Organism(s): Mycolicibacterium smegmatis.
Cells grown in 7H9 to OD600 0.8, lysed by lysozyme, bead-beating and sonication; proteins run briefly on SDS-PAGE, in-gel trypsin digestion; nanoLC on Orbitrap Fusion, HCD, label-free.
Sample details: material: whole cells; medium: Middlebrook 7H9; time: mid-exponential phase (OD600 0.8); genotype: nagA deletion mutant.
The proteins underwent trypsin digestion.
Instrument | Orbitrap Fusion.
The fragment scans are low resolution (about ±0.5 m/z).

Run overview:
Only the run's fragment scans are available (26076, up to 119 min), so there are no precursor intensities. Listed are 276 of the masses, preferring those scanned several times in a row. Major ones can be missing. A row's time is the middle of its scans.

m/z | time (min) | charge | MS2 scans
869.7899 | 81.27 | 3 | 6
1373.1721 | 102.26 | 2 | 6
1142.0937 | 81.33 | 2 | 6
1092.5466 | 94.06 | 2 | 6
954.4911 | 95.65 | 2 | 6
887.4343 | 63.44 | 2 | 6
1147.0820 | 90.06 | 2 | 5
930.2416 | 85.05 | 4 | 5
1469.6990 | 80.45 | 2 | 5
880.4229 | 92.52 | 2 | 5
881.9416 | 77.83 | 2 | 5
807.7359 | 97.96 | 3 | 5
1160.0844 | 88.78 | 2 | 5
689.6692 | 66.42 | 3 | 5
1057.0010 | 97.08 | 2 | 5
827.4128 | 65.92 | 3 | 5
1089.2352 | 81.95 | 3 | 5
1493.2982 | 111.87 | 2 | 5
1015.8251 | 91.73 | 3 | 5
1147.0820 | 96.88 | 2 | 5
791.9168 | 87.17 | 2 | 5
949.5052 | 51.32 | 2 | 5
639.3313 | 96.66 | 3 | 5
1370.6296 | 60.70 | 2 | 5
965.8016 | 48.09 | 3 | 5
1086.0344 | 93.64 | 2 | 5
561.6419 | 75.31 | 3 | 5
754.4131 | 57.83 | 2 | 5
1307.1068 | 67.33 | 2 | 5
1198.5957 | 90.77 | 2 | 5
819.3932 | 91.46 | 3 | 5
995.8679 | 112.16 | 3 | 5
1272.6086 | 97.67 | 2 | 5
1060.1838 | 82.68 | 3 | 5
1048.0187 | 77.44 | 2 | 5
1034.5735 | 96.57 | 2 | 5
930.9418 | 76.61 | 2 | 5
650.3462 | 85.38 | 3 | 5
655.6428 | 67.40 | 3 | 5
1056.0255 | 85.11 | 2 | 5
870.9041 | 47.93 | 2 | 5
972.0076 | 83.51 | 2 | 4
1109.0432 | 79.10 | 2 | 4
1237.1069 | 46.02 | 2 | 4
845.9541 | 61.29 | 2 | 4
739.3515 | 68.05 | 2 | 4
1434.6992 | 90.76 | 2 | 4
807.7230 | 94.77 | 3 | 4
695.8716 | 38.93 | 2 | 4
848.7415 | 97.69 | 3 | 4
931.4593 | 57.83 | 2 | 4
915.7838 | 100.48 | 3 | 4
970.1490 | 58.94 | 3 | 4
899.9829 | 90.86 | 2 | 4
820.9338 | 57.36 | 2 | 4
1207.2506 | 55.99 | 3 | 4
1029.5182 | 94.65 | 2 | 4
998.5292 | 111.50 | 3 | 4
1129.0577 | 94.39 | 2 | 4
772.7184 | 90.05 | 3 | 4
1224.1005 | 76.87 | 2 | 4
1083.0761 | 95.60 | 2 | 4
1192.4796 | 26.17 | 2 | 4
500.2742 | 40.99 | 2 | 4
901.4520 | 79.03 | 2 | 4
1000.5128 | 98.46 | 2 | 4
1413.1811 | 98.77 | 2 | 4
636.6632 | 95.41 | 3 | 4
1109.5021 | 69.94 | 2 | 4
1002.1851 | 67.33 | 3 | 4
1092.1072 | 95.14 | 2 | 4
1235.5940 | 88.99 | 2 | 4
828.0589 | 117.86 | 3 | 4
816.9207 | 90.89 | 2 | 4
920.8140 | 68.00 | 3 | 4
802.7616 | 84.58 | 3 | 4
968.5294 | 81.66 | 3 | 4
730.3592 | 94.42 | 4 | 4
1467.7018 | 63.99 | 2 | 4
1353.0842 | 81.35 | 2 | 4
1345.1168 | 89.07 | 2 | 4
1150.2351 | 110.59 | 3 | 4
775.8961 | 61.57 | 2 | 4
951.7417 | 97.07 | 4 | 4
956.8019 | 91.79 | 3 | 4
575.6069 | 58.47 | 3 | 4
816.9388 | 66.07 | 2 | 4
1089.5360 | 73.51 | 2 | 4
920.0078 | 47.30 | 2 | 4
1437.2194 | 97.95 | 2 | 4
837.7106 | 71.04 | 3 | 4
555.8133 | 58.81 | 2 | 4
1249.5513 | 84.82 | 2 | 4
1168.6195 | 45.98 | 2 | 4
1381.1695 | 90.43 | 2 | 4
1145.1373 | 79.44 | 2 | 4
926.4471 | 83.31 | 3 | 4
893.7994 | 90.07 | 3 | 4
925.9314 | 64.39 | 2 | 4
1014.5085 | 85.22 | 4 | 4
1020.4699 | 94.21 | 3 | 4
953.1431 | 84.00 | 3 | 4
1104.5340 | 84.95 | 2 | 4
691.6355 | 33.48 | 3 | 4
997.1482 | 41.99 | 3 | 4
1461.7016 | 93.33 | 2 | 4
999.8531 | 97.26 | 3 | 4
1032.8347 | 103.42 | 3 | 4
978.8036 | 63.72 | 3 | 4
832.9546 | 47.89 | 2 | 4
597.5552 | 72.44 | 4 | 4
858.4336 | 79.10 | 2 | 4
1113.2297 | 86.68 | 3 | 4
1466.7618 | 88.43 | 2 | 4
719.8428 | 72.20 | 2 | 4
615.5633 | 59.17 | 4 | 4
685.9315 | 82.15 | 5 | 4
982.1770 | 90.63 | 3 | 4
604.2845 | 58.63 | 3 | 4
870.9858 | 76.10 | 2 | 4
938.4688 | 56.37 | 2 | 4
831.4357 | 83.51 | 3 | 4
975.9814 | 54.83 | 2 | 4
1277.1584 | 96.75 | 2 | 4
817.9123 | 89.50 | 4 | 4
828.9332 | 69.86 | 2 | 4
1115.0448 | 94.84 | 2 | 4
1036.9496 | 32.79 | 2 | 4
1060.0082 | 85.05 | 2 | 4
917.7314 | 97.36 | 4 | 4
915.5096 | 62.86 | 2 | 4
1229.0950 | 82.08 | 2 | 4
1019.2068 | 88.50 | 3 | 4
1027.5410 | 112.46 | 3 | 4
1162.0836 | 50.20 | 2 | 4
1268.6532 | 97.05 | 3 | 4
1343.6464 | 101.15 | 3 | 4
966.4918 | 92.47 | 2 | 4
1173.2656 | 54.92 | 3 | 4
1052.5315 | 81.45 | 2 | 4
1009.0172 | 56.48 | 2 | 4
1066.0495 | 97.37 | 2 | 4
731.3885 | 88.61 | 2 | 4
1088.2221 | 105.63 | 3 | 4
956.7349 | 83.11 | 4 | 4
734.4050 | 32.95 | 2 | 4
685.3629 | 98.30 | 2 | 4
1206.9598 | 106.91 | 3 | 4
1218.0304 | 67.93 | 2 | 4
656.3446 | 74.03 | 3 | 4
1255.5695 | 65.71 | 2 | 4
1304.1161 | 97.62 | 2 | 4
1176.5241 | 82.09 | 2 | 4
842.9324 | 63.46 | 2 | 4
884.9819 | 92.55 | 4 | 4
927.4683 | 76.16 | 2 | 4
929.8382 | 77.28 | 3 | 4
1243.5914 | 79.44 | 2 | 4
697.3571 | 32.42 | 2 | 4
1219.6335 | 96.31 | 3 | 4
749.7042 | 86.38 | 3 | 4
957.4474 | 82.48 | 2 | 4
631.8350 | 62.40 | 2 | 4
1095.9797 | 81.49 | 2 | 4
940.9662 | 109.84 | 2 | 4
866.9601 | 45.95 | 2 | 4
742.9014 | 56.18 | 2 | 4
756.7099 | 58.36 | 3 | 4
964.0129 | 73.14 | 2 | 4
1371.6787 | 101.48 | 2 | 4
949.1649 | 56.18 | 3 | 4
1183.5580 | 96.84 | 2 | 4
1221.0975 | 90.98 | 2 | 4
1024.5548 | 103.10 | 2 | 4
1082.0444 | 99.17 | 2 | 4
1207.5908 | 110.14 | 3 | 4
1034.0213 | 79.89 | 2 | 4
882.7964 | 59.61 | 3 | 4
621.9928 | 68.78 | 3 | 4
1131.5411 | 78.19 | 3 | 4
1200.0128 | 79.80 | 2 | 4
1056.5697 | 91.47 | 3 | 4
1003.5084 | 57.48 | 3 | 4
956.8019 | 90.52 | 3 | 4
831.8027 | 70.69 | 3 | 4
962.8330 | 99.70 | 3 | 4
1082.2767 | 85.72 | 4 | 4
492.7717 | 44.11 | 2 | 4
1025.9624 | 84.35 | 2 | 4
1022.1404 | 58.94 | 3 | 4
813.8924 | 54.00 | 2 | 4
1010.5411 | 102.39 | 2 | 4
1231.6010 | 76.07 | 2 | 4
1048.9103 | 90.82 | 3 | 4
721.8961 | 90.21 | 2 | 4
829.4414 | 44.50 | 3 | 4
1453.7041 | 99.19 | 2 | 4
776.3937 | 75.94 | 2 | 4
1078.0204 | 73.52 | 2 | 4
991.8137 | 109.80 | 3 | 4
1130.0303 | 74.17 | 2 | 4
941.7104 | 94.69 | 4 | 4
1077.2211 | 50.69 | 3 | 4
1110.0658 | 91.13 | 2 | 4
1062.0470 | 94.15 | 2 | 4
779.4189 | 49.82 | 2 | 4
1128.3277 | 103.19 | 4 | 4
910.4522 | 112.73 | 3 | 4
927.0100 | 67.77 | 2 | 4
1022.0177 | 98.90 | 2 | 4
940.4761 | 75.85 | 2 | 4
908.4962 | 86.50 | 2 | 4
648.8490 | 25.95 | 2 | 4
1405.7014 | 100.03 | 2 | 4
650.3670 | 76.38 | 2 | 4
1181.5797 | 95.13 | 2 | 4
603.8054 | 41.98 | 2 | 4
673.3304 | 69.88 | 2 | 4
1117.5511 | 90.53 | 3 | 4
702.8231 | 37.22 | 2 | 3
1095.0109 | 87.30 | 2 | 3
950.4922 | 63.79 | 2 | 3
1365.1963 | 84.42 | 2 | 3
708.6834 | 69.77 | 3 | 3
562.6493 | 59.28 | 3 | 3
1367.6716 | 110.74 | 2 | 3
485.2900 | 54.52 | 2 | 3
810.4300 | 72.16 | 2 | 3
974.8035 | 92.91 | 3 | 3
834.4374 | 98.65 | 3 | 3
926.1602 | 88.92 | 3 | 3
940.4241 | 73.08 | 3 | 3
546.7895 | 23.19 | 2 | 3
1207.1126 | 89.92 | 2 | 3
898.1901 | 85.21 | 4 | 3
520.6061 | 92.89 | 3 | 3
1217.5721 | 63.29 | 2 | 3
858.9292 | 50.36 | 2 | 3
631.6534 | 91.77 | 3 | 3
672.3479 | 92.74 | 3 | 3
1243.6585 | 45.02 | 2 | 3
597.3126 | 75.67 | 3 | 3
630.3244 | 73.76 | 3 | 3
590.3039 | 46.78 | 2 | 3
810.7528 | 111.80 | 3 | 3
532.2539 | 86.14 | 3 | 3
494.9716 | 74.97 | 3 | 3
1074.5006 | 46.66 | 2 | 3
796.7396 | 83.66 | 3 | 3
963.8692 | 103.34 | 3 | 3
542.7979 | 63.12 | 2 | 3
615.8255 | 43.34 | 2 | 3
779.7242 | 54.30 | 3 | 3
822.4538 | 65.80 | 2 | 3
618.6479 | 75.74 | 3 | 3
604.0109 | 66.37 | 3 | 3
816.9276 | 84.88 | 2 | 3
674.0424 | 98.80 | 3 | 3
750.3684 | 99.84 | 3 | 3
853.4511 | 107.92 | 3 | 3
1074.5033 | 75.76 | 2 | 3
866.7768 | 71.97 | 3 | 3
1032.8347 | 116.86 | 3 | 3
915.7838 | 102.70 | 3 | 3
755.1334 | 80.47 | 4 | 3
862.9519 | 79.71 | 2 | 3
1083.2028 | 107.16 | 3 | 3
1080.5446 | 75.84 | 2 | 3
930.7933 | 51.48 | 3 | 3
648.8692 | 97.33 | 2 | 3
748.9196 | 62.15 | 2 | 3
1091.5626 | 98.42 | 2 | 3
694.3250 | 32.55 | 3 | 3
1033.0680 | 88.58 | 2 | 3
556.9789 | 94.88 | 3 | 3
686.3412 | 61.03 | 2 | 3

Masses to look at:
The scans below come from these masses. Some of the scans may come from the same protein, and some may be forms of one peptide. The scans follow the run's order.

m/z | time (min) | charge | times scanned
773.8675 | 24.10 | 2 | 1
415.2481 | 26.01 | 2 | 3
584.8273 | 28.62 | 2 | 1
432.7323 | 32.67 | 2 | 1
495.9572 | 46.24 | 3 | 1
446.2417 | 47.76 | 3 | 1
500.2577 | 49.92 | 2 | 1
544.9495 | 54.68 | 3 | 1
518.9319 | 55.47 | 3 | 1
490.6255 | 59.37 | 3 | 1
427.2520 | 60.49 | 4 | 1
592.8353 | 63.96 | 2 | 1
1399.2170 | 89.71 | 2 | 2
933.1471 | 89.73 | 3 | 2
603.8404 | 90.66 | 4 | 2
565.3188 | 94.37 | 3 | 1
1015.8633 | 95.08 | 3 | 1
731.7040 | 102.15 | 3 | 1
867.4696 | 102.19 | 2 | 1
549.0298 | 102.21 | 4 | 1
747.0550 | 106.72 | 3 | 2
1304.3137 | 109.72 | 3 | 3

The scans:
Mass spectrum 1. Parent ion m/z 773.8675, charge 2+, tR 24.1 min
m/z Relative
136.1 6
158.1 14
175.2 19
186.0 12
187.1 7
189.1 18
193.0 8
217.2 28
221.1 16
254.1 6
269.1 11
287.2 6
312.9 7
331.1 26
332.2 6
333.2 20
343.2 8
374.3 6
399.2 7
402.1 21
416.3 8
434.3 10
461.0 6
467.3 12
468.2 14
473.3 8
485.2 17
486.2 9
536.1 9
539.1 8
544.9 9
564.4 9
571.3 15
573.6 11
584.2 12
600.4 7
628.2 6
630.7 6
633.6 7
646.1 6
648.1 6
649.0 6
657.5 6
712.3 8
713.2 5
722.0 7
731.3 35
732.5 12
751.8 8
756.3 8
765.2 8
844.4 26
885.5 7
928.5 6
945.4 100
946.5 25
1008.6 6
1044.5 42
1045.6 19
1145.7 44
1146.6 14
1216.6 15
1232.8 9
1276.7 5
Proposed peptide: SENATVTLC(+57.02)HTGTR (confident, 99%)
From: Bifunctional protein FolD (folD, A0QSY5)
Explained peaks:
m/z 158.1: y1-NH3
m/z 175.2: y1
m/z 189.1: a2
m/z 217.2: b2
m/z 331.1: b3
m/z 333.2: y3
m/z 374.3: a4
m/z 402.1: b4
m/z 416.3: y4-H2O
m/z 434.3: y4
m/z 473.3: y8²⁺
m/z 485.2: b5-H2O
m/z 564.4: y10-H2O²⁺
m/z 571.3: y5
m/z 573.6: y10²⁺
m/z 584.2: b6-H2O
m/z 731.3: y6
m/z 765.2: precursor-H2O²⁺
m/z 844.4: y7
m/z 928.5: y8-NH3
m/z 945.4: y8
m/z 946.5: y8 isotope
m/z 1044.5: y9
m/z 1045.6: y9 isotope
m/z 1145.7: y10
m/z 1146.6: y10 isotope
m/z 1216.6: y11

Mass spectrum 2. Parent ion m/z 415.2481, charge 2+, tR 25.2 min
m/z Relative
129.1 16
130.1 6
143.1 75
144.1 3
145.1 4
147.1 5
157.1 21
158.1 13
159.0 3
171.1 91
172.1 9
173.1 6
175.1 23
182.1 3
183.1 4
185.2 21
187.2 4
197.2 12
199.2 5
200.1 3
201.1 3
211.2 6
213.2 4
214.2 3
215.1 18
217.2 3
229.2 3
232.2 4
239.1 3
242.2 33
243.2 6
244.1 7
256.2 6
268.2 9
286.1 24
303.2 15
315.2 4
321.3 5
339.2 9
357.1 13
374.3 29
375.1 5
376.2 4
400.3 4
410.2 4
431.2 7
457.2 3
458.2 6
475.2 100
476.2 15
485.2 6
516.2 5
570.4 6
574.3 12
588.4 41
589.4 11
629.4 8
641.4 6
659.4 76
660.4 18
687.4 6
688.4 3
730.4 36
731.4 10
Proposed peptide: VAALTAAGR (confident, 99%)
From: Bifunctional protein FolD (folD, A0QSY5)
Explained peaks:
m/z 143.1: a2
m/z 157.1: y1-H2O
m/z 171.1: b2
m/z 175.1: y1
m/z 215.1: y2-NH3
m/z 232.2: y2
m/z 242.2: b3
m/z 286.1: y3-NH3
m/z 303.2: y3
m/z 374.3: y4
m/z 375.1: y4 isotope
m/z 457.2: y5-H2O
m/z 475.2: y5
m/z 476.2: y5 isotope
m/z 588.4: y6
m/z 589.4: y6 isotope
m/z 641.4: y7-H2O
m/z 659.4: y7
m/z 660.4: y7 isotope
m/z 730.4: y8
m/z 731.4: y8 isotope

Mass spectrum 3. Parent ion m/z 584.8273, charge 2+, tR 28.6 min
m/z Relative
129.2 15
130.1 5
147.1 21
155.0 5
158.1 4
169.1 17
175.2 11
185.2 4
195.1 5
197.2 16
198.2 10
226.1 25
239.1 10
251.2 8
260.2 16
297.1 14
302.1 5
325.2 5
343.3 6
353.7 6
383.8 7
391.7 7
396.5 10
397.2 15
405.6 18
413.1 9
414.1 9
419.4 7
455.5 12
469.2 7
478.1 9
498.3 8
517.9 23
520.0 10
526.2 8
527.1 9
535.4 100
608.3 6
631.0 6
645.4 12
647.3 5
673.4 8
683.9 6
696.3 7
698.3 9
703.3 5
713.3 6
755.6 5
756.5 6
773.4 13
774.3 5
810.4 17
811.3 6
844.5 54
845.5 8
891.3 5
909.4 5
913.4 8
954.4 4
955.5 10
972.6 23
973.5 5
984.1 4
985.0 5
Proposed peptide: VPQAQFTHIK (confident, 99%)
From: Alcohol dehydrogenase GroES-like protein (MSMEI_6438, I7GGK5)
Explained peaks:
m/z 129.2: y1-H2O
m/z 147.1: y1
m/z 169.1: a2
m/z 197.2: b2
m/z 260.2: y2
m/z 297.1: a3
m/z 325.2: b3
m/z 397.2: y3
m/z 498.3: y4
m/z 535.4: y9²⁺
m/z 645.4: y5
m/z 756.5: y6-NH3
m/z 773.4: y6
m/z 774.3: y6 isotope
m/z 844.5: y7
m/z 845.5: y7 isotope
m/z 909.4: b8
m/z 955.5: y8-NH3
m/z 972.6: y8
m/z 973.5: y8 isotope

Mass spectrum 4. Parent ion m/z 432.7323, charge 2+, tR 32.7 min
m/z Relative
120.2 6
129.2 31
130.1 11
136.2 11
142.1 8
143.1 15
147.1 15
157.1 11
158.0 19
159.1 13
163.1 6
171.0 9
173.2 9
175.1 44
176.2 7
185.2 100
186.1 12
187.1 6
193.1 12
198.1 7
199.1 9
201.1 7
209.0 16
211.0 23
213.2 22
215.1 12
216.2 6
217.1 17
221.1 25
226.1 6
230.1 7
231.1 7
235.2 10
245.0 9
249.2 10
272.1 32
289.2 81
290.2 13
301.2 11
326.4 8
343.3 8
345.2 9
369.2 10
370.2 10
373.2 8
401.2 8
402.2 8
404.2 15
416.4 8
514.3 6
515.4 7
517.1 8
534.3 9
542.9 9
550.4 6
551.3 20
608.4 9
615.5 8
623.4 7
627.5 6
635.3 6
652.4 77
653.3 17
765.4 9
Proposed peptide: VITFDNR (confident, 99%)
From: Hydrolase, alpha/beta fold family protein (MSMEG_1108, A0QRG4)
Explained peaks:
m/z 120.2: F immonium
m/z 157.1: y1-H2O
m/z 175.1: y1
m/z 185.2: a2
m/z 213.2: b2
m/z 289.2: y2
m/z 404.2: y3
m/z 534.3: y4-NH3
m/z 551.3: y4
m/z 635.3: y5-NH3
m/z 652.4: y5
m/z 653.3: y5 isotope
m/z 765.4: y6

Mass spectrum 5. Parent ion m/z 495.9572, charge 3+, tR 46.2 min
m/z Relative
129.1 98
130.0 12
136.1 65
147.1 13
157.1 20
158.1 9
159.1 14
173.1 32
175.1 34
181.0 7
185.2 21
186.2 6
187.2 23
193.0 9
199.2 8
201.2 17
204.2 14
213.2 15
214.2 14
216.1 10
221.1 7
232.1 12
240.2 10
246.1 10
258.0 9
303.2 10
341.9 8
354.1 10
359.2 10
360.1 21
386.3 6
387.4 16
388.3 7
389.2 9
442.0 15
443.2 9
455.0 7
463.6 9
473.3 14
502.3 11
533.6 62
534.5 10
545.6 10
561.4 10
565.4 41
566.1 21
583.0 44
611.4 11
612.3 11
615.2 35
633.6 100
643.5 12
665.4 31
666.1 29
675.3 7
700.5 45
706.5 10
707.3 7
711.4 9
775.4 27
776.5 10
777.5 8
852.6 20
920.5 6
Proposed peptide: GVTVGRPM(+15.99)GLLLTR (confident, 99%)
From: Bifunctional protein FolD (folD, A0QSY5)
Explained peaks:
m/z 129.1: a2
m/z 157.1: b2
m/z 175.1: y1
m/z 240.2: b3-H2O
m/z 258.0: b3
m/z 386.3: a5
m/z 389.2: y3
m/z 502.3: y4
m/z 565.4: y10²⁺
m/z 615.2: y11²⁺ or y5
m/z 665.4: y12²⁺

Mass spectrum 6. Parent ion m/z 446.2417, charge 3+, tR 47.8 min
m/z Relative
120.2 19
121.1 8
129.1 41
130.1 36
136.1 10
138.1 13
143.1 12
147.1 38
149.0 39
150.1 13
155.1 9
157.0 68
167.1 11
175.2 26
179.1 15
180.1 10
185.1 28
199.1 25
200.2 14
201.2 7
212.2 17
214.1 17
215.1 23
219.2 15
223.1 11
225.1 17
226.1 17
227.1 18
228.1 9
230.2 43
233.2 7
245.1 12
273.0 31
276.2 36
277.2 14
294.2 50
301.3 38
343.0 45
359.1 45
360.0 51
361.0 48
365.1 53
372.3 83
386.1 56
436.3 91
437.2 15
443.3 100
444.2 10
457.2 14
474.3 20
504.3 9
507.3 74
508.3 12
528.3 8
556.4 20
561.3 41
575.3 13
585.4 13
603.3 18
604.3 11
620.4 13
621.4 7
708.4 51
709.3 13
Proposed peptide: TTRDEIFVDLK (probable, 90%)
From: Bifunctional protein FolD (folD, A0QSY5)
Explained peaks:
m/z 120.2: F immonium
m/z 129.1: y1-H2O
m/z 147.1: y1
m/z 175.2: a2
m/z 185.1: b2-H2O
m/z 359.1: b3 or b6²⁺
m/z 457.2: b4-NH3 or y4-NH3
m/z 474.3: y4 or b4
m/z 603.3: b5

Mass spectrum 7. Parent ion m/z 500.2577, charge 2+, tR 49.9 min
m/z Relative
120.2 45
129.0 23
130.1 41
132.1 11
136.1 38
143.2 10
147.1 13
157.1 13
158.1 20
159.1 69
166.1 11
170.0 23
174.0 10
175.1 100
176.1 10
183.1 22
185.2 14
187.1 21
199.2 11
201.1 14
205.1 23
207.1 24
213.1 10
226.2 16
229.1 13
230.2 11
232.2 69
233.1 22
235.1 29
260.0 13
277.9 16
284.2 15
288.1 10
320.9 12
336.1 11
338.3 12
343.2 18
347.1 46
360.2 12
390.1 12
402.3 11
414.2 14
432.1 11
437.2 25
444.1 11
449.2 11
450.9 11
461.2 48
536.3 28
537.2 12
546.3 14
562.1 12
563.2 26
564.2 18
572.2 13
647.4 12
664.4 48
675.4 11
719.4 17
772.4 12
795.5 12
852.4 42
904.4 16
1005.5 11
Proposed peptide: FGMQVVYR (confident, 99%)
From: Coproporphyrinogen III oxidase (hemY, I7FCD0)
Explained peaks:
m/z 136.1: Y immonium
m/z 157.1: y1-H2O
m/z 158.1: y1-NH3
m/z 175.1: y1
m/z 187.1: b2-H2O
m/z 205.1: b2
m/z 336.1: b3
m/z 338.3: y2
m/z 437.2: y3
m/z 536.3: y4
m/z 537.2: y4 isotope
m/z 546.3: b5-NH3
m/z 563.2: b5
m/z 664.4: y5
m/z 795.5: y6
m/z 852.4: y7

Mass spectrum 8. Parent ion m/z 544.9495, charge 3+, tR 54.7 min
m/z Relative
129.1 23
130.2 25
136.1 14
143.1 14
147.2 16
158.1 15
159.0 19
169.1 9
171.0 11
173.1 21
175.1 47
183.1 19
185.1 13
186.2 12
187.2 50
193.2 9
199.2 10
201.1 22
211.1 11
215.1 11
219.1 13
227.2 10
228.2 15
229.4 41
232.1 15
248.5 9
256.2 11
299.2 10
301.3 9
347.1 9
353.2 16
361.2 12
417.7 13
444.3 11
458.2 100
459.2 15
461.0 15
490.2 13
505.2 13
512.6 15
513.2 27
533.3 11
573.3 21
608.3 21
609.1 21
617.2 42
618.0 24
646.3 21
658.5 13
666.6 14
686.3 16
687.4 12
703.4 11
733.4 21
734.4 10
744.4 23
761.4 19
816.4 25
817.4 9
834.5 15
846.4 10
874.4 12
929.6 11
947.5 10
Proposed peptide: AAGPHADITLLDPADR (confident, 99%)
From: Coproporphyrinogen III oxidase (hemY, I7FCD0)
Explained peaks:
m/z 143.1: b2
m/z 158.1: y1-NH3
m/z 175.1: y1
m/z 361.2: y3
m/z 417.7: b9²⁺
m/z 458.2: y4
m/z 459.2: y4 isotope
m/z 505.2: b6
m/z 573.3: y5
m/z 686.3: y6
m/z 733.4: b8
m/z 734.4: b8 isotope
m/z 816.4: b9-H2O
m/z 817.4: b9-H2O isotope
m/z 834.5: b9
m/z 947.5: b10

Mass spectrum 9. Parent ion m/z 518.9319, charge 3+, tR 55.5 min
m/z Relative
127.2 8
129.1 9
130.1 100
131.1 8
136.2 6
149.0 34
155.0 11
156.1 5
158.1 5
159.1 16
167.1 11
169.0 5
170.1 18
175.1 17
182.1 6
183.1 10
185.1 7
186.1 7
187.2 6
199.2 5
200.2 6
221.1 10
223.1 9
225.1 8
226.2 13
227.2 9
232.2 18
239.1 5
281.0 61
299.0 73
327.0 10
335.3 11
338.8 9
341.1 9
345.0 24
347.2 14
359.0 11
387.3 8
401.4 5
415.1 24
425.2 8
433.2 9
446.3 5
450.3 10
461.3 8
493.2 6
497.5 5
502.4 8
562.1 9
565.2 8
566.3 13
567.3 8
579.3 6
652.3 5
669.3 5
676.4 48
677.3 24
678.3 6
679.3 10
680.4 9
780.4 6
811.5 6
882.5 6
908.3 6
Proposed peptide: TWHLNQVPEFQR (confident, 99%)
From: Hydrolase, alpha/beta fold family protein (MSMEG_1108, A0QRG4)
Explained peaks:
m/z 158.1: y1-NH3
m/z 159.1: W immonium
m/z 175.1: y1
m/z 327.0: b5²⁺
m/z 338.8: y5²⁺
m/z 425.2: b3
m/z 433.2: y3-NH3
m/z 450.3: y3
m/z 566.3: y9²⁺
m/z 579.3: y4
m/z 652.3: b5
m/z 676.4: y5
m/z 677.3: y5 isotope
m/z 780.4: b6

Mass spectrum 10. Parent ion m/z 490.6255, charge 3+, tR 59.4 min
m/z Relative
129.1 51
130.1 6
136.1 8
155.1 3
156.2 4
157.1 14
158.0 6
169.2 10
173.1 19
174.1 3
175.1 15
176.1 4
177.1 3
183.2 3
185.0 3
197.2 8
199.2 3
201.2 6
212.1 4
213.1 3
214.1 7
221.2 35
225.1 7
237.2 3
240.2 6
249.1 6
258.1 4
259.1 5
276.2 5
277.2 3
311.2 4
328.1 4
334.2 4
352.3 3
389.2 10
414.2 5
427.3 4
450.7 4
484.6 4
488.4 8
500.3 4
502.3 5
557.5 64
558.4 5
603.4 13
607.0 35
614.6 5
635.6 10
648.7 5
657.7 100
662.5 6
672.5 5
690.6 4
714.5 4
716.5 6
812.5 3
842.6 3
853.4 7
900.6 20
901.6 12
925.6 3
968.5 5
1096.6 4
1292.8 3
Against scan 5, this peptide measures about 16.00 Da lighter. Recurring here: scan 5's b2, y1, y3 and y4. Moved by the same mass, divided by the ion's charge: that scan's y10²⁺ to 557.5, y12²⁺ to 657.7.
Proposed peptide: GVTVGRPMGLLLTR (confident, 99%)
From: Bifunctional protein FolD (folD, A0QSY5)
Explained peaks:
m/z 129.1: a2
m/z 157.1: b2
m/z 175.1: y1
m/z 240.2: b3-H2O
m/z 259.1: y2-NH3
m/z 276.2: y2
m/z 334.2: b7²⁺
m/z 389.2: y3
m/z 414.2: b5
m/z 450.7: y8²⁺
m/z 502.3: y4
m/z 557.5: y10²⁺
m/z 607.0: y11²⁺
m/z 657.7: y12²⁺
m/z 672.5: y6
m/z 900.6: y8
m/z 901.6: y8 isotope
m/z 968.5: b10

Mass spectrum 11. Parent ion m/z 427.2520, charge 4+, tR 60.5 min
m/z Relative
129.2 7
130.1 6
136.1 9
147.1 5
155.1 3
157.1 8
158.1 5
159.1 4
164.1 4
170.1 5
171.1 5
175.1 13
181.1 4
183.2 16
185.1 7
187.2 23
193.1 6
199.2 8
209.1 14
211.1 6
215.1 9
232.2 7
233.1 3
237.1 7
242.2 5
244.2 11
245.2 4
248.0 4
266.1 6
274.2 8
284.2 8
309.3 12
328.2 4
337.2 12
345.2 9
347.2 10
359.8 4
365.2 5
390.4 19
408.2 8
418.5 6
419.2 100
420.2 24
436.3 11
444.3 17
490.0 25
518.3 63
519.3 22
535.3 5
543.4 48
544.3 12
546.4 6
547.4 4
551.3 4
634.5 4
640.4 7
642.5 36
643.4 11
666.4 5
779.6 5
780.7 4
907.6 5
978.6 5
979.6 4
Proposed peptide: RFDVPIAGAHVVVIGR (confident, 99%)
From: Bifunctional protein FolD (folD, A0QSY5)
Explained peaks:
m/z 129.2: a1
m/z 157.1: y1-H2O
m/z 175.1: y1
m/z 215.1: y2-NH3
m/z 232.2: y2
m/z 284.2: y8³⁺
m/z 328.2: y3-NH3
m/z 345.2: y3
m/z 390.4: y7²⁺
m/z 419.2: b3
m/z 420.2: b3 isotope
m/z 444.3: y4
m/z 490.0: y10²⁺
m/z 518.3: b4
m/z 519.3: b4 isotope
m/z 543.4: y5
m/z 544.3: y5 isotope
m/z 546.4: y11²⁺
m/z 642.5: y6
m/z 643.4: y6 isotope
m/z 779.6: y7
m/z 907.6: y9
m/z 978.6: y10

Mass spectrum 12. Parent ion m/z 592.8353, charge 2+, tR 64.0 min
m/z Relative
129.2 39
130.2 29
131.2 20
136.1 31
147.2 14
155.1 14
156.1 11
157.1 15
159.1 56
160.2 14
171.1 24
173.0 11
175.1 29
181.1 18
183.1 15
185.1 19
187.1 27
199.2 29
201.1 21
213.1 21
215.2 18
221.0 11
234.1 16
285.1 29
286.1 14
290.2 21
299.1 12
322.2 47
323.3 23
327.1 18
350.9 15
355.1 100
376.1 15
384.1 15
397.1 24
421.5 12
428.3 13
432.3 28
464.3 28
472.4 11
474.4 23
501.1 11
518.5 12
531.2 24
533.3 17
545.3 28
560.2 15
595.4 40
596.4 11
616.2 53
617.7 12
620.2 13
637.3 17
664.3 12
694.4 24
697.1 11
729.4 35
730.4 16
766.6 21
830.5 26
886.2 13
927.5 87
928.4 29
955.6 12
Proposed peptide: SAVPTLAAALDR (confident, 99%)
From: Coproporphyrinogen III oxidase (hemY, I7FCD0)
Explained peaks:
m/z 157.1: y1-H2O
m/z 159.1: b2
m/z 175.1: y1
m/z 290.2: y2
m/z 327.1: a4
m/z 355.1: b4
m/z 428.3: a5
m/z 464.3: y9²⁺
m/z 474.4: y4
m/z 545.3: y5
m/z 616.2: y6
m/z 729.4: y7
m/z 730.4: y7 isotope
m/z 830.5: y8
m/z 927.5: y9
m/z 928.4: y9 isotope

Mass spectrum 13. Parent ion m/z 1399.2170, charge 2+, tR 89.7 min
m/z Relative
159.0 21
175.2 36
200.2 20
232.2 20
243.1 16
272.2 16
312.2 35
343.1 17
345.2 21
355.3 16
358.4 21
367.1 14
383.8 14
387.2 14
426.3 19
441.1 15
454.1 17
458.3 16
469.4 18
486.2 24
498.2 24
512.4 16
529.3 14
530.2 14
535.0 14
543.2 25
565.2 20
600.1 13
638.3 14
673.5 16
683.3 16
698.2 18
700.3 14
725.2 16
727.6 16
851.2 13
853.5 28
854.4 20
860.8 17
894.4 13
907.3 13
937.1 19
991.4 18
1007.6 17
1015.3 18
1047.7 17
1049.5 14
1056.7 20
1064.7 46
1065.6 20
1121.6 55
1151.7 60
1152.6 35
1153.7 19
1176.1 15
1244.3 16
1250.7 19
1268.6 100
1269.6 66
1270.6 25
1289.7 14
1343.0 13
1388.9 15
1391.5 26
Proposed peptide: LTGDVAPDVWEVAGHVSPNPGGVGPLTR (probable, 90%)
From: Bifunctional protein FolD (folD, A0QSY5)
Explained peaks:
m/z 159.0: W immonium
m/z 175.2: y1
m/z 272.2: b3
m/z 387.2: b4
m/z 458.3: a5
m/z 486.2: b5 or y4
m/z 529.3: a6
m/z 543.2: y5
m/z 853.5: y9
m/z 1015.3: y20²⁺
m/z 1064.7: y11
m/z 1065.6: y11 isotope
m/z 1121.6: y22²⁺
m/z 1151.7: y12
m/z 1152.6: y12 isotope
m/z 1250.7: y13
m/z 1343.0: y27²⁺

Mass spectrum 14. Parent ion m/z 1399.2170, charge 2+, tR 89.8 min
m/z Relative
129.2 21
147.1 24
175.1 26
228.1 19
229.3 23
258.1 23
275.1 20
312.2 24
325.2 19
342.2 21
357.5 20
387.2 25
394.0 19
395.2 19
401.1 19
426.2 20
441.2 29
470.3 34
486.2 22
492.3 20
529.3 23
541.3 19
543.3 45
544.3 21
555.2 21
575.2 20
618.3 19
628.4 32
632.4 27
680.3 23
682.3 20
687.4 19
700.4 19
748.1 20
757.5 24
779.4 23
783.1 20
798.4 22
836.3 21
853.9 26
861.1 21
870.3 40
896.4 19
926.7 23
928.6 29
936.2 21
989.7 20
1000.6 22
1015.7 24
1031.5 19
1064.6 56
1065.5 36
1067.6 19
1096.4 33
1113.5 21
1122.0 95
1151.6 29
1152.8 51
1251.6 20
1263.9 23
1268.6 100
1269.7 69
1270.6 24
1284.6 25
The same precursor as scan 13 and at about the same time. Recurring here: that scan's b4, y1, y5, y11 and y12.
Proposed peptide: LTGDVAPDVWEVAGHVSPNPGGVGPLTR (probable, 90%)
From: Bifunctional protein FolD (folD, A0QSY5)
Explained peaks:
m/z 175.1: y1
m/z 258.1: y2-H2O
m/z 387.2: b4
m/z 486.2: b5 or y4
m/z 529.3: a6
m/z 543.3: y5
m/z 544.3: y5 isotope
m/z 1064.6: y11
m/z 1065.5: y11 isotope
m/z 1151.6: y12
m/z 1263.9: y25²⁺

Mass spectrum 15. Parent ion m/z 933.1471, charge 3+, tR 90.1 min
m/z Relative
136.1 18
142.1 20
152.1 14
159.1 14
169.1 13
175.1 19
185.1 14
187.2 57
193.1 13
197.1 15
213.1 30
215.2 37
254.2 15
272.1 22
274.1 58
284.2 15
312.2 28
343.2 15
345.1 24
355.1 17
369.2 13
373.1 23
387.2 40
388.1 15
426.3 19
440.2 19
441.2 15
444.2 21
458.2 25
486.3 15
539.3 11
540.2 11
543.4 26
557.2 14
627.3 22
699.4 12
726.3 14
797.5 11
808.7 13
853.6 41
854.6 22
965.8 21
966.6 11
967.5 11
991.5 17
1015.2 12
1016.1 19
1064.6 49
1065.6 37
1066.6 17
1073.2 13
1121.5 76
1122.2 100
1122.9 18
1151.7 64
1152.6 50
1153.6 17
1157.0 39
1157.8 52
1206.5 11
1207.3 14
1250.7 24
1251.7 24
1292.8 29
Same neutral mass as scan 13, in a different charge state and at about the same time. Shared peaks include scan 13's y1, y5, y9, y11, y12, y13, y20²⁺ and y22²⁺.
Proposed peptide: LTGDVAPDVWEVAGHVSPNPGGVGPLTR (confident, 99%)
From: Bifunctional protein FolD (folD, A0QSY5)
Explained peaks:
m/z 159.1: W immonium
m/z 175.1: y1
m/z 187.2: a2
m/z 197.1: b2-H2O
m/z 215.2: b2
m/z 254.2: b3-H2O
m/z 272.1: b3
m/z 369.2: b4-H2O
m/z 387.2: b4
m/z 486.3: y4 or b5
m/z 539.3: b6-H2O or y17³⁺
m/z 543.4: y5
m/z 557.2: b6
m/z 699.4: y7
m/z 853.6: y9
m/z 854.6: y9 isotope
m/z 965.8: y19²⁺
m/z 1015.2: y20²⁺
m/z 1064.6: y11
m/z 1065.6: y11 isotope
m/z 1121.5: y22²⁺
m/z 1151.7: y12
m/z 1152.6: y12 isotope
m/z 1157.0: y23²⁺ or b24²⁺
m/z 1206.5: y24²⁺
m/z 1250.7: y13

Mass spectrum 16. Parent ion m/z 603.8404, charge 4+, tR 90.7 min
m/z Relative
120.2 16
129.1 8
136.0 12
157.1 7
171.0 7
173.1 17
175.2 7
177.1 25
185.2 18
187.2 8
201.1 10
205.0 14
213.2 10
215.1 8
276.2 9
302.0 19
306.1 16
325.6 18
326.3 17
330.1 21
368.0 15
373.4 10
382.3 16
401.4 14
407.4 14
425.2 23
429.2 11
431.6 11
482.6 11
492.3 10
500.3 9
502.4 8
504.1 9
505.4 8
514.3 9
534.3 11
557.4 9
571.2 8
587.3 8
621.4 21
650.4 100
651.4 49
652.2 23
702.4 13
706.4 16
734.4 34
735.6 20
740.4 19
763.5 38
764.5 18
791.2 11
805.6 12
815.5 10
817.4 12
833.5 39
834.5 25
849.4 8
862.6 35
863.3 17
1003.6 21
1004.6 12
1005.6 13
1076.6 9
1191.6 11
Proposed peptide: SISHPVLVIGFADDVVLPAHLGR (confident, 99%)
From: Hydrolase, alpha/beta fold family protein (MSMEG_1108, A0QRG4)
Explained peaks:
m/z 120.2: F immonium
m/z 157.1: y1-H2O
m/z 173.1: a2 or y3²⁺
m/z 175.2: y1
m/z 201.1: b2
m/z 213.2: b4²⁺
m/z 215.1: y2-NH3
m/z 368.0: b7²⁺
m/z 382.3: y7²⁺
m/z 425.2: b4
m/z 502.4: b10²⁺
m/z 587.3: y11-H2O²⁺
m/z 621.4: b6
m/z 650.4: y6
m/z 651.4: y6 isotope
m/z 706.4: a7
m/z 734.4: b7
m/z 735.6: b7 isotope
m/z 763.5: y7
m/z 764.5: y7 isotope
m/z 815.5: b8-H2O
m/z 833.5: b8
m/z 834.5: b8 isotope
m/z 862.6: y8
m/z 1003.6: b10
m/z 1004.6: b10 isotope
m/z 1076.6: y10
m/z 1191.6: y11

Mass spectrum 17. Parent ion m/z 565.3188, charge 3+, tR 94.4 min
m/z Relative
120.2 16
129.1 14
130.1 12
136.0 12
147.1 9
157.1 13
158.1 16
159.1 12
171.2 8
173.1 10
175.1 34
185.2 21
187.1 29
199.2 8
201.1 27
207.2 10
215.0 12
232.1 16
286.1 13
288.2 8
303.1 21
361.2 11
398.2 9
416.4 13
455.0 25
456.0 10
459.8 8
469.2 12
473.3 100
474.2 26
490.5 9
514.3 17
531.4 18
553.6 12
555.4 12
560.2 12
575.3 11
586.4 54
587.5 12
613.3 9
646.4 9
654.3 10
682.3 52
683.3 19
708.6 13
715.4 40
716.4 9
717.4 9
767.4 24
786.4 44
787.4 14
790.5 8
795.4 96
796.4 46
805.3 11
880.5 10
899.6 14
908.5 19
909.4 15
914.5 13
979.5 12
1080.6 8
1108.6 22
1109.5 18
Proposed peptide: RPEMPALLAELGLAGR (confident, 99%)
From: Coproporphyrinogen III oxidase (hemY, I7FCD0)
Explained peaks:
m/z 129.1: a1
m/z 157.1: y1-H2O
m/z 158.1: y1-NH3
m/z 175.1: y1
m/z 232.1: y2
m/z 286.1: y3-NH3
m/z 303.1: y3
m/z 398.2: y4-H2O or b7²⁺
m/z 416.4: y4
m/z 455.0: b8²⁺
m/z 473.3: y5
m/z 474.2: y5 isotope
m/z 490.5: b9²⁺
m/z 514.3: b4
m/z 586.4: y6
m/z 587.5: y6 isotope
m/z 654.3: a6
m/z 682.3: b6
m/z 683.3: b6 isotope
m/z 715.4: y7
m/z 716.4: y7 isotope
m/z 767.4: a7
m/z 786.4: y8
m/z 787.4: y8 isotope
m/z 795.4: b7
m/z 796.4: b7 isotope
m/z 899.6: y9
m/z 908.5: b8
m/z 979.5: b9
m/z 1108.6: b10
m/z 1109.5: b10 isotope

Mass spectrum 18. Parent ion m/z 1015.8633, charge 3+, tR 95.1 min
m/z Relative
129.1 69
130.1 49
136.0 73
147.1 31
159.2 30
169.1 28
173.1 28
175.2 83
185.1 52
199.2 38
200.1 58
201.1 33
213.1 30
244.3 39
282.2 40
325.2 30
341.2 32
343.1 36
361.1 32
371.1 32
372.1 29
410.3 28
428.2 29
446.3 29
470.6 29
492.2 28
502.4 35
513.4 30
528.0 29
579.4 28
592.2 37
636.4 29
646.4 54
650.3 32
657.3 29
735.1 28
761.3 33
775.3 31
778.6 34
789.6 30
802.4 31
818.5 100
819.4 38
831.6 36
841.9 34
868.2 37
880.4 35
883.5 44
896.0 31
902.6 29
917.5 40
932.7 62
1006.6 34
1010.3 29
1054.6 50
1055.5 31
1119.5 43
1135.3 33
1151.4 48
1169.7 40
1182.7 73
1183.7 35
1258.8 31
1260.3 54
Proposed peptide: GATLLAHNYQLPAIQDVADHVGDSLALSR (confident, 99%)
From: Quinolinate synthase (nadA, I7G8R1)
Explained peaks:
m/z 129.1: b2
m/z 136.0: Y immonium
m/z 175.2: y1
m/z 213.1: b3-NH3
m/z 325.2: b4-H2O
m/z 446.3: y4
m/z 528.0: y10²⁺
m/z 636.4: a7
m/z 646.4: y6
m/z 778.6: b8
m/z 818.5: y8
m/z 819.4: y8 isotope
m/z 917.5: y9
m/z 932.7: y18²⁺
m/z 1054.6: y10
m/z 1055.5: y10 isotope
m/z 1169.7: y11
m/z 1182.7: b11
m/z 1183.7: b11 isotope
m/z 1260.3: y23²⁺

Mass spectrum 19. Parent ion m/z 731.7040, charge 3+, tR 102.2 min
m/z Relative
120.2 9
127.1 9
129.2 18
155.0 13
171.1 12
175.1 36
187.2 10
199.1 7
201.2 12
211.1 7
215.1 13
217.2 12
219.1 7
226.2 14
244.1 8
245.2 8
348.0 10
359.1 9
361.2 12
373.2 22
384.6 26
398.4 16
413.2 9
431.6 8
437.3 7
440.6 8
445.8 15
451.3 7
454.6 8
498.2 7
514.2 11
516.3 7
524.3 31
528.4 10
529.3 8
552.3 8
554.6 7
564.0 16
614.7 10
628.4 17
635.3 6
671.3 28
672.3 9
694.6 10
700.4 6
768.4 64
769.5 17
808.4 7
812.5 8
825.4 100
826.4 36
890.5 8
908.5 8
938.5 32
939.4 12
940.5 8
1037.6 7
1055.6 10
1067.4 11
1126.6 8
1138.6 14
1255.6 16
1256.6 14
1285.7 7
Proposed peptide: DKDVVHTLFAEIGPFYADR (confident, 99%)
From: Large ribosomal subunit protein bL17 (rplQ, A0QSL9)
Explained peaks:
m/z 120.2: F immonium
m/z 175.1: y1
m/z 226.2: b2-H2O
m/z 244.1: b2
m/z 348.0: b6²⁺
m/z 359.1: b3
m/z 361.2: y3
m/z 384.6: y6²⁺
m/z 398.4: b7²⁺
m/z 524.3: y4
m/z 528.4: b9²⁺
m/z 564.0: b10²⁺
m/z 628.4: b11²⁺
m/z 671.3: y5
m/z 672.3: y5 isotope
m/z 768.4: y6
m/z 769.5: y6 isotope
m/z 808.4: y7-NH3
m/z 825.4: y7
m/z 826.4: y7 isotope
m/z 890.5: b8-H2O
m/z 908.5: b8
m/z 938.5: y8
m/z 939.4: y8 isotope
m/z 1037.6: b9-H2O
m/z 1055.6: b9
m/z 1067.4: y9
m/z 1126.6: b10
m/z 1138.6: y10
m/z 1255.6: b11
m/z 1256.6: b11 isotope
m/z 1285.7: y11

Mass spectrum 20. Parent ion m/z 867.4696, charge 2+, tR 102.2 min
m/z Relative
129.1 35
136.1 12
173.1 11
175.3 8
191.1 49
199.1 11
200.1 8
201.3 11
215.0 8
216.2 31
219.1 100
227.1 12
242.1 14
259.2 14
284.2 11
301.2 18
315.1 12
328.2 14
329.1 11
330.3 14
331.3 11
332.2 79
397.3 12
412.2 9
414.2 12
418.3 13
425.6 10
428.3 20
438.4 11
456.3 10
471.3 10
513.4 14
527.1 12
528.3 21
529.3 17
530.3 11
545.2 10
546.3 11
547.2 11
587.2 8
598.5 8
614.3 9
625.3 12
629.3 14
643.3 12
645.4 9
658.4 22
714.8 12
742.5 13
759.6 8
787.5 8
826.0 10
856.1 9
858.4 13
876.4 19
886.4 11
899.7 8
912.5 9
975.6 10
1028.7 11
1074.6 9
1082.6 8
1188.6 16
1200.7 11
Proposed peptide: AFLLTNVVEAEESKLA (confident, 99%)
From: Bifunctional protein FolD (folD, A0QSY5)
Explained peaks:
m/z 191.1: a2
m/z 219.1: b2
m/z 331.3: y3
m/z 332.2: b3
m/z 418.3: y4
m/z 528.3: b5-H2O
m/z 546.3: b5
m/z 547.2: y5
m/z 643.3: b6-NH3
m/z 645.4: y12²⁺
m/z 658.4: y6-H2O
m/z 759.6: b7
m/z 876.4: y8
m/z 975.6: y9
m/z 1074.6: y10
m/z 1188.6: y11

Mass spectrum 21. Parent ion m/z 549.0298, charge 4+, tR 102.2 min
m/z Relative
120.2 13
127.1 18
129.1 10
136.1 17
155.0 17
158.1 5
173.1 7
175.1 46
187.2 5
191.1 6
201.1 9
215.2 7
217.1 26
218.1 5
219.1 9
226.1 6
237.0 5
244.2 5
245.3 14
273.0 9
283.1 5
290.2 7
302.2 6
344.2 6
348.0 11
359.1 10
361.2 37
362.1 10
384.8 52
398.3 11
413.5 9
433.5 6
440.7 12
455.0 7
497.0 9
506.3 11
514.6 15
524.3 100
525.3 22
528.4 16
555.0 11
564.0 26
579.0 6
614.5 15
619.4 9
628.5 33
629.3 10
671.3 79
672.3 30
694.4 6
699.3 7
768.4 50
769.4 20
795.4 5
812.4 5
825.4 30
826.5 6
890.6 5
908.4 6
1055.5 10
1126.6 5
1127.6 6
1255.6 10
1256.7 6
Same neutral mass as scan 19, in a different charge state and at about the same time. Shared peaks include that scan's b11²⁺, y1, y3, y4, y5, y6, y6²⁺ and y7.
Proposed peptide: DKDVVHTLFAEIGPFYADR (confident, 98%)
From: Large ribosomal subunit protein bL17 (rplQ, A0QSL9)
Explained peaks:
m/z 120.2: F immonium
m/z 136.1: Y immonium
m/z 158.1: y1-NH3
m/z 175.1: y1
m/z 226.1: b2-H2O
m/z 244.2: b2
m/z 290.2: y2
m/z 344.2: y3-NH3
m/z 348.0: b6²⁺
m/z 359.1: b3
m/z 361.2: y3
m/z 362.1: y3 isotope
m/z 384.8: y6²⁺
m/z 398.3: b7²⁺
m/z 413.5: y7²⁺ or b11-H2O³⁺
m/z 455.0: b8²⁺
m/z 506.3: y4-H2O
m/z 524.3: y4
m/z 525.3: y4 isotope
m/z 528.4: b9²⁺
m/z 555.0: b10-H2O²⁺
m/z 564.0: b10²⁺
m/z 619.4: b11-H2O²⁺
m/z 628.5: b11²⁺
m/z 671.3: y5
m/z 672.3: y5 isotope
m/z 694.4: b6
m/z 768.4: y6
m/z 769.4: y6 isotope
m/z 795.4: b7
m/z 825.4: y7
m/z 890.6: b8-H2O
m/z 1055.5: b9
m/z 1126.6: b10
m/z 1255.6: b11
m/z 1256.7: b11 isotope

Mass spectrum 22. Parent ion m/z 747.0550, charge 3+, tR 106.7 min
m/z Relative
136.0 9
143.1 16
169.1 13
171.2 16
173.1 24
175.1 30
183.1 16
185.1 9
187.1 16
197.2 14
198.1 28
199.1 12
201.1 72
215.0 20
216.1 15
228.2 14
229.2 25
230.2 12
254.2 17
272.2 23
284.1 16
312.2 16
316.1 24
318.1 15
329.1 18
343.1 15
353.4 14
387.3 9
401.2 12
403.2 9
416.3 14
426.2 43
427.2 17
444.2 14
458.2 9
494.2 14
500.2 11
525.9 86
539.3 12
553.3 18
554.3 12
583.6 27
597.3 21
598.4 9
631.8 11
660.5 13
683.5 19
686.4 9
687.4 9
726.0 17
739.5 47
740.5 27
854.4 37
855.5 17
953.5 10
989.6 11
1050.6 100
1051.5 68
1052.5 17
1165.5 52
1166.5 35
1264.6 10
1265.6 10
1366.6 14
Proposed peptide: DLNTLFGITVDPVDWHIQR (confident, 99%)
From: Coproporphyrinogen III oxidase (hemY, I7FCD0)
Explained peaks:
m/z 175.1: y1
m/z 201.1: a2
m/z 229.2: b2
m/z 343.1: b3
m/z 416.3: y3
m/z 426.2: b4-H2O
m/z 444.2: b4
m/z 525.9: y8²⁺
m/z 539.3: b5-H2O
m/z 553.3: y4
m/z 583.6: y9²⁺
m/z 683.5: y11²⁺
m/z 686.4: b6-H2O
m/z 687.4: b6-NH3
m/z 739.5: y5
m/z 740.5: y5 isotope
m/z 854.4: y6
m/z 855.5: y6 isotope
m/z 953.5: y7
m/z 1050.6: y8
m/z 1051.5: y8 isotope
m/z 1165.5: y9
m/z 1166.5: y9 isotope
m/z 1264.6: y10
m/z 1265.6: y10 isotope

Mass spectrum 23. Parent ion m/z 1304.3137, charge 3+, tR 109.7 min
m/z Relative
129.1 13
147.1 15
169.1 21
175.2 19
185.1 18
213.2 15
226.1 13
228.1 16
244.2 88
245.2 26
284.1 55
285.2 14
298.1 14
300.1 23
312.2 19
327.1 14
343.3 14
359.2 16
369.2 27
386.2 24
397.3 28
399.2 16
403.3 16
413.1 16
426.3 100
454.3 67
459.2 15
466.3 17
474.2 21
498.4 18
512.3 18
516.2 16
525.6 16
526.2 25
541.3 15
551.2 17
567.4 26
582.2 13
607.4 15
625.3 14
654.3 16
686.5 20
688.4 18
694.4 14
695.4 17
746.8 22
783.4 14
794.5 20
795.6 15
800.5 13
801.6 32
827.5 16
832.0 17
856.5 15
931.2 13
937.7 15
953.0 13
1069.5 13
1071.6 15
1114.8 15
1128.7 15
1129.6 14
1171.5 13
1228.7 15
Proposed peptide: DLPADITTEQLNETIDELNANPDC(+57.02)TGYIVQLPLPK (probable, 90%)
From: Bifunctional protein FolD (folD, A0QSY5)
Explained peaks:
m/z 129.1: y1-H2O
m/z 147.1: y1
m/z 226.1: y2-H2O
m/z 244.2: y2
m/z 284.1: y5²⁺
m/z 298.1: a3
m/z 369.2: a4
m/z 397.3: b4
m/z 454.3: y4
m/z 512.3: b5
m/z 567.4: y5
m/z 625.3: b6
m/z 695.4: y6
m/z 794.5: y7
m/z 827.5: b8
m/z 1071.6: y19²⁺
m/z 1228.7: y11

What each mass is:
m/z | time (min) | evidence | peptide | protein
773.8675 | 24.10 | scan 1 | SENATVTLC(+57.02)HTGTR | folD
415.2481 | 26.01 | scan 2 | VAALTAAGR | folD
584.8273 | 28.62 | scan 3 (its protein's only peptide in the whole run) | VPQAQFTHIK | Alcohol dehydrogenase GroES-like protein (I7GGK5) (rests on one peptide)
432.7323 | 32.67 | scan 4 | VITFDNR | Hydrolase, alpha/beta fold family protein (A0QRG4)
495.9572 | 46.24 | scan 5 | GVTVGRPM(+15.99)GLLLTR | folD
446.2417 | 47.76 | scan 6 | TTRDEIFVDLK | folD
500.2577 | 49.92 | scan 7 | FGMQVVYR | hemY
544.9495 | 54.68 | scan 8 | AAGPHADITLLDPADR | hemY
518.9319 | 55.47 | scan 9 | TWHLNQVPEFQR | Hydrolase, alpha/beta fold family protein (A0QRG4)
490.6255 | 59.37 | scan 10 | GVTVGRPMGLLLTR | folD
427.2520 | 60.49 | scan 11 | RFDVPIAGAHVVVIGR | folD
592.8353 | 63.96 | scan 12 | SAVPTLAAALDR | hemY
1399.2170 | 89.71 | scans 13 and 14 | LTGDVAPDVWEVAGHVSPNPGGVGPLTR | folD
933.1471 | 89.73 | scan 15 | LTGDVAPDVWEVAGHVSPNPGGVGPLTR | folD
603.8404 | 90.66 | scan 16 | SISHPVLVIGFADDVVLPAHLGR | Hydrolase, alpha/beta fold family protein (A0QRG4)
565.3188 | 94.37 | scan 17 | RPEMPALLAELGLAGR | hemY
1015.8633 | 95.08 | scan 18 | GATLLAHNYQLPAIQDVADHVGDSLALSR | nadA
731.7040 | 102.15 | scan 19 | DKDVVHTLFAEIGPFYADR | rplQ
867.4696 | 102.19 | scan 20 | AFLLTNVVEAEESKLA | folD
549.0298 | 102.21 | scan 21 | DKDVVHTLFAEIGPFYADR | rplQ
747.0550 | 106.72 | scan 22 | DLNTLFGITVDPVDWHIQR | hemY
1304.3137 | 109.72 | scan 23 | DLPADITTEQLNETIDELNANPDC(+57.02)TGYIVQLPLPK | folD

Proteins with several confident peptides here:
- Scans 1, 2, 5, 6, 10, 11, 13, 14, 15, 20 and 23: 8 peptides of Bifunctional protein FolD (folD, A0QSY5). These scans cover residues 10-20, 23-31, 68-102, 151-180, 182-195 and 240-283 of its 283 residues.
- Scans 4, 9 and 16: 3 peptides of Hydrolase, alpha/beta fold family protein (MSMEG_1108, A0QRG4). These scans cover residues 46-57, 62-68 and 217-239 of its 292 residues.
- Scans 7, 8, 12, 17 and 22: 5 peptides of Coproporphyrinogen III oxidase (hemY, I7FCD0). These scans cover residues 24-39, 65-80, 153-160, 181-192 and 375-393 of its 453 residues.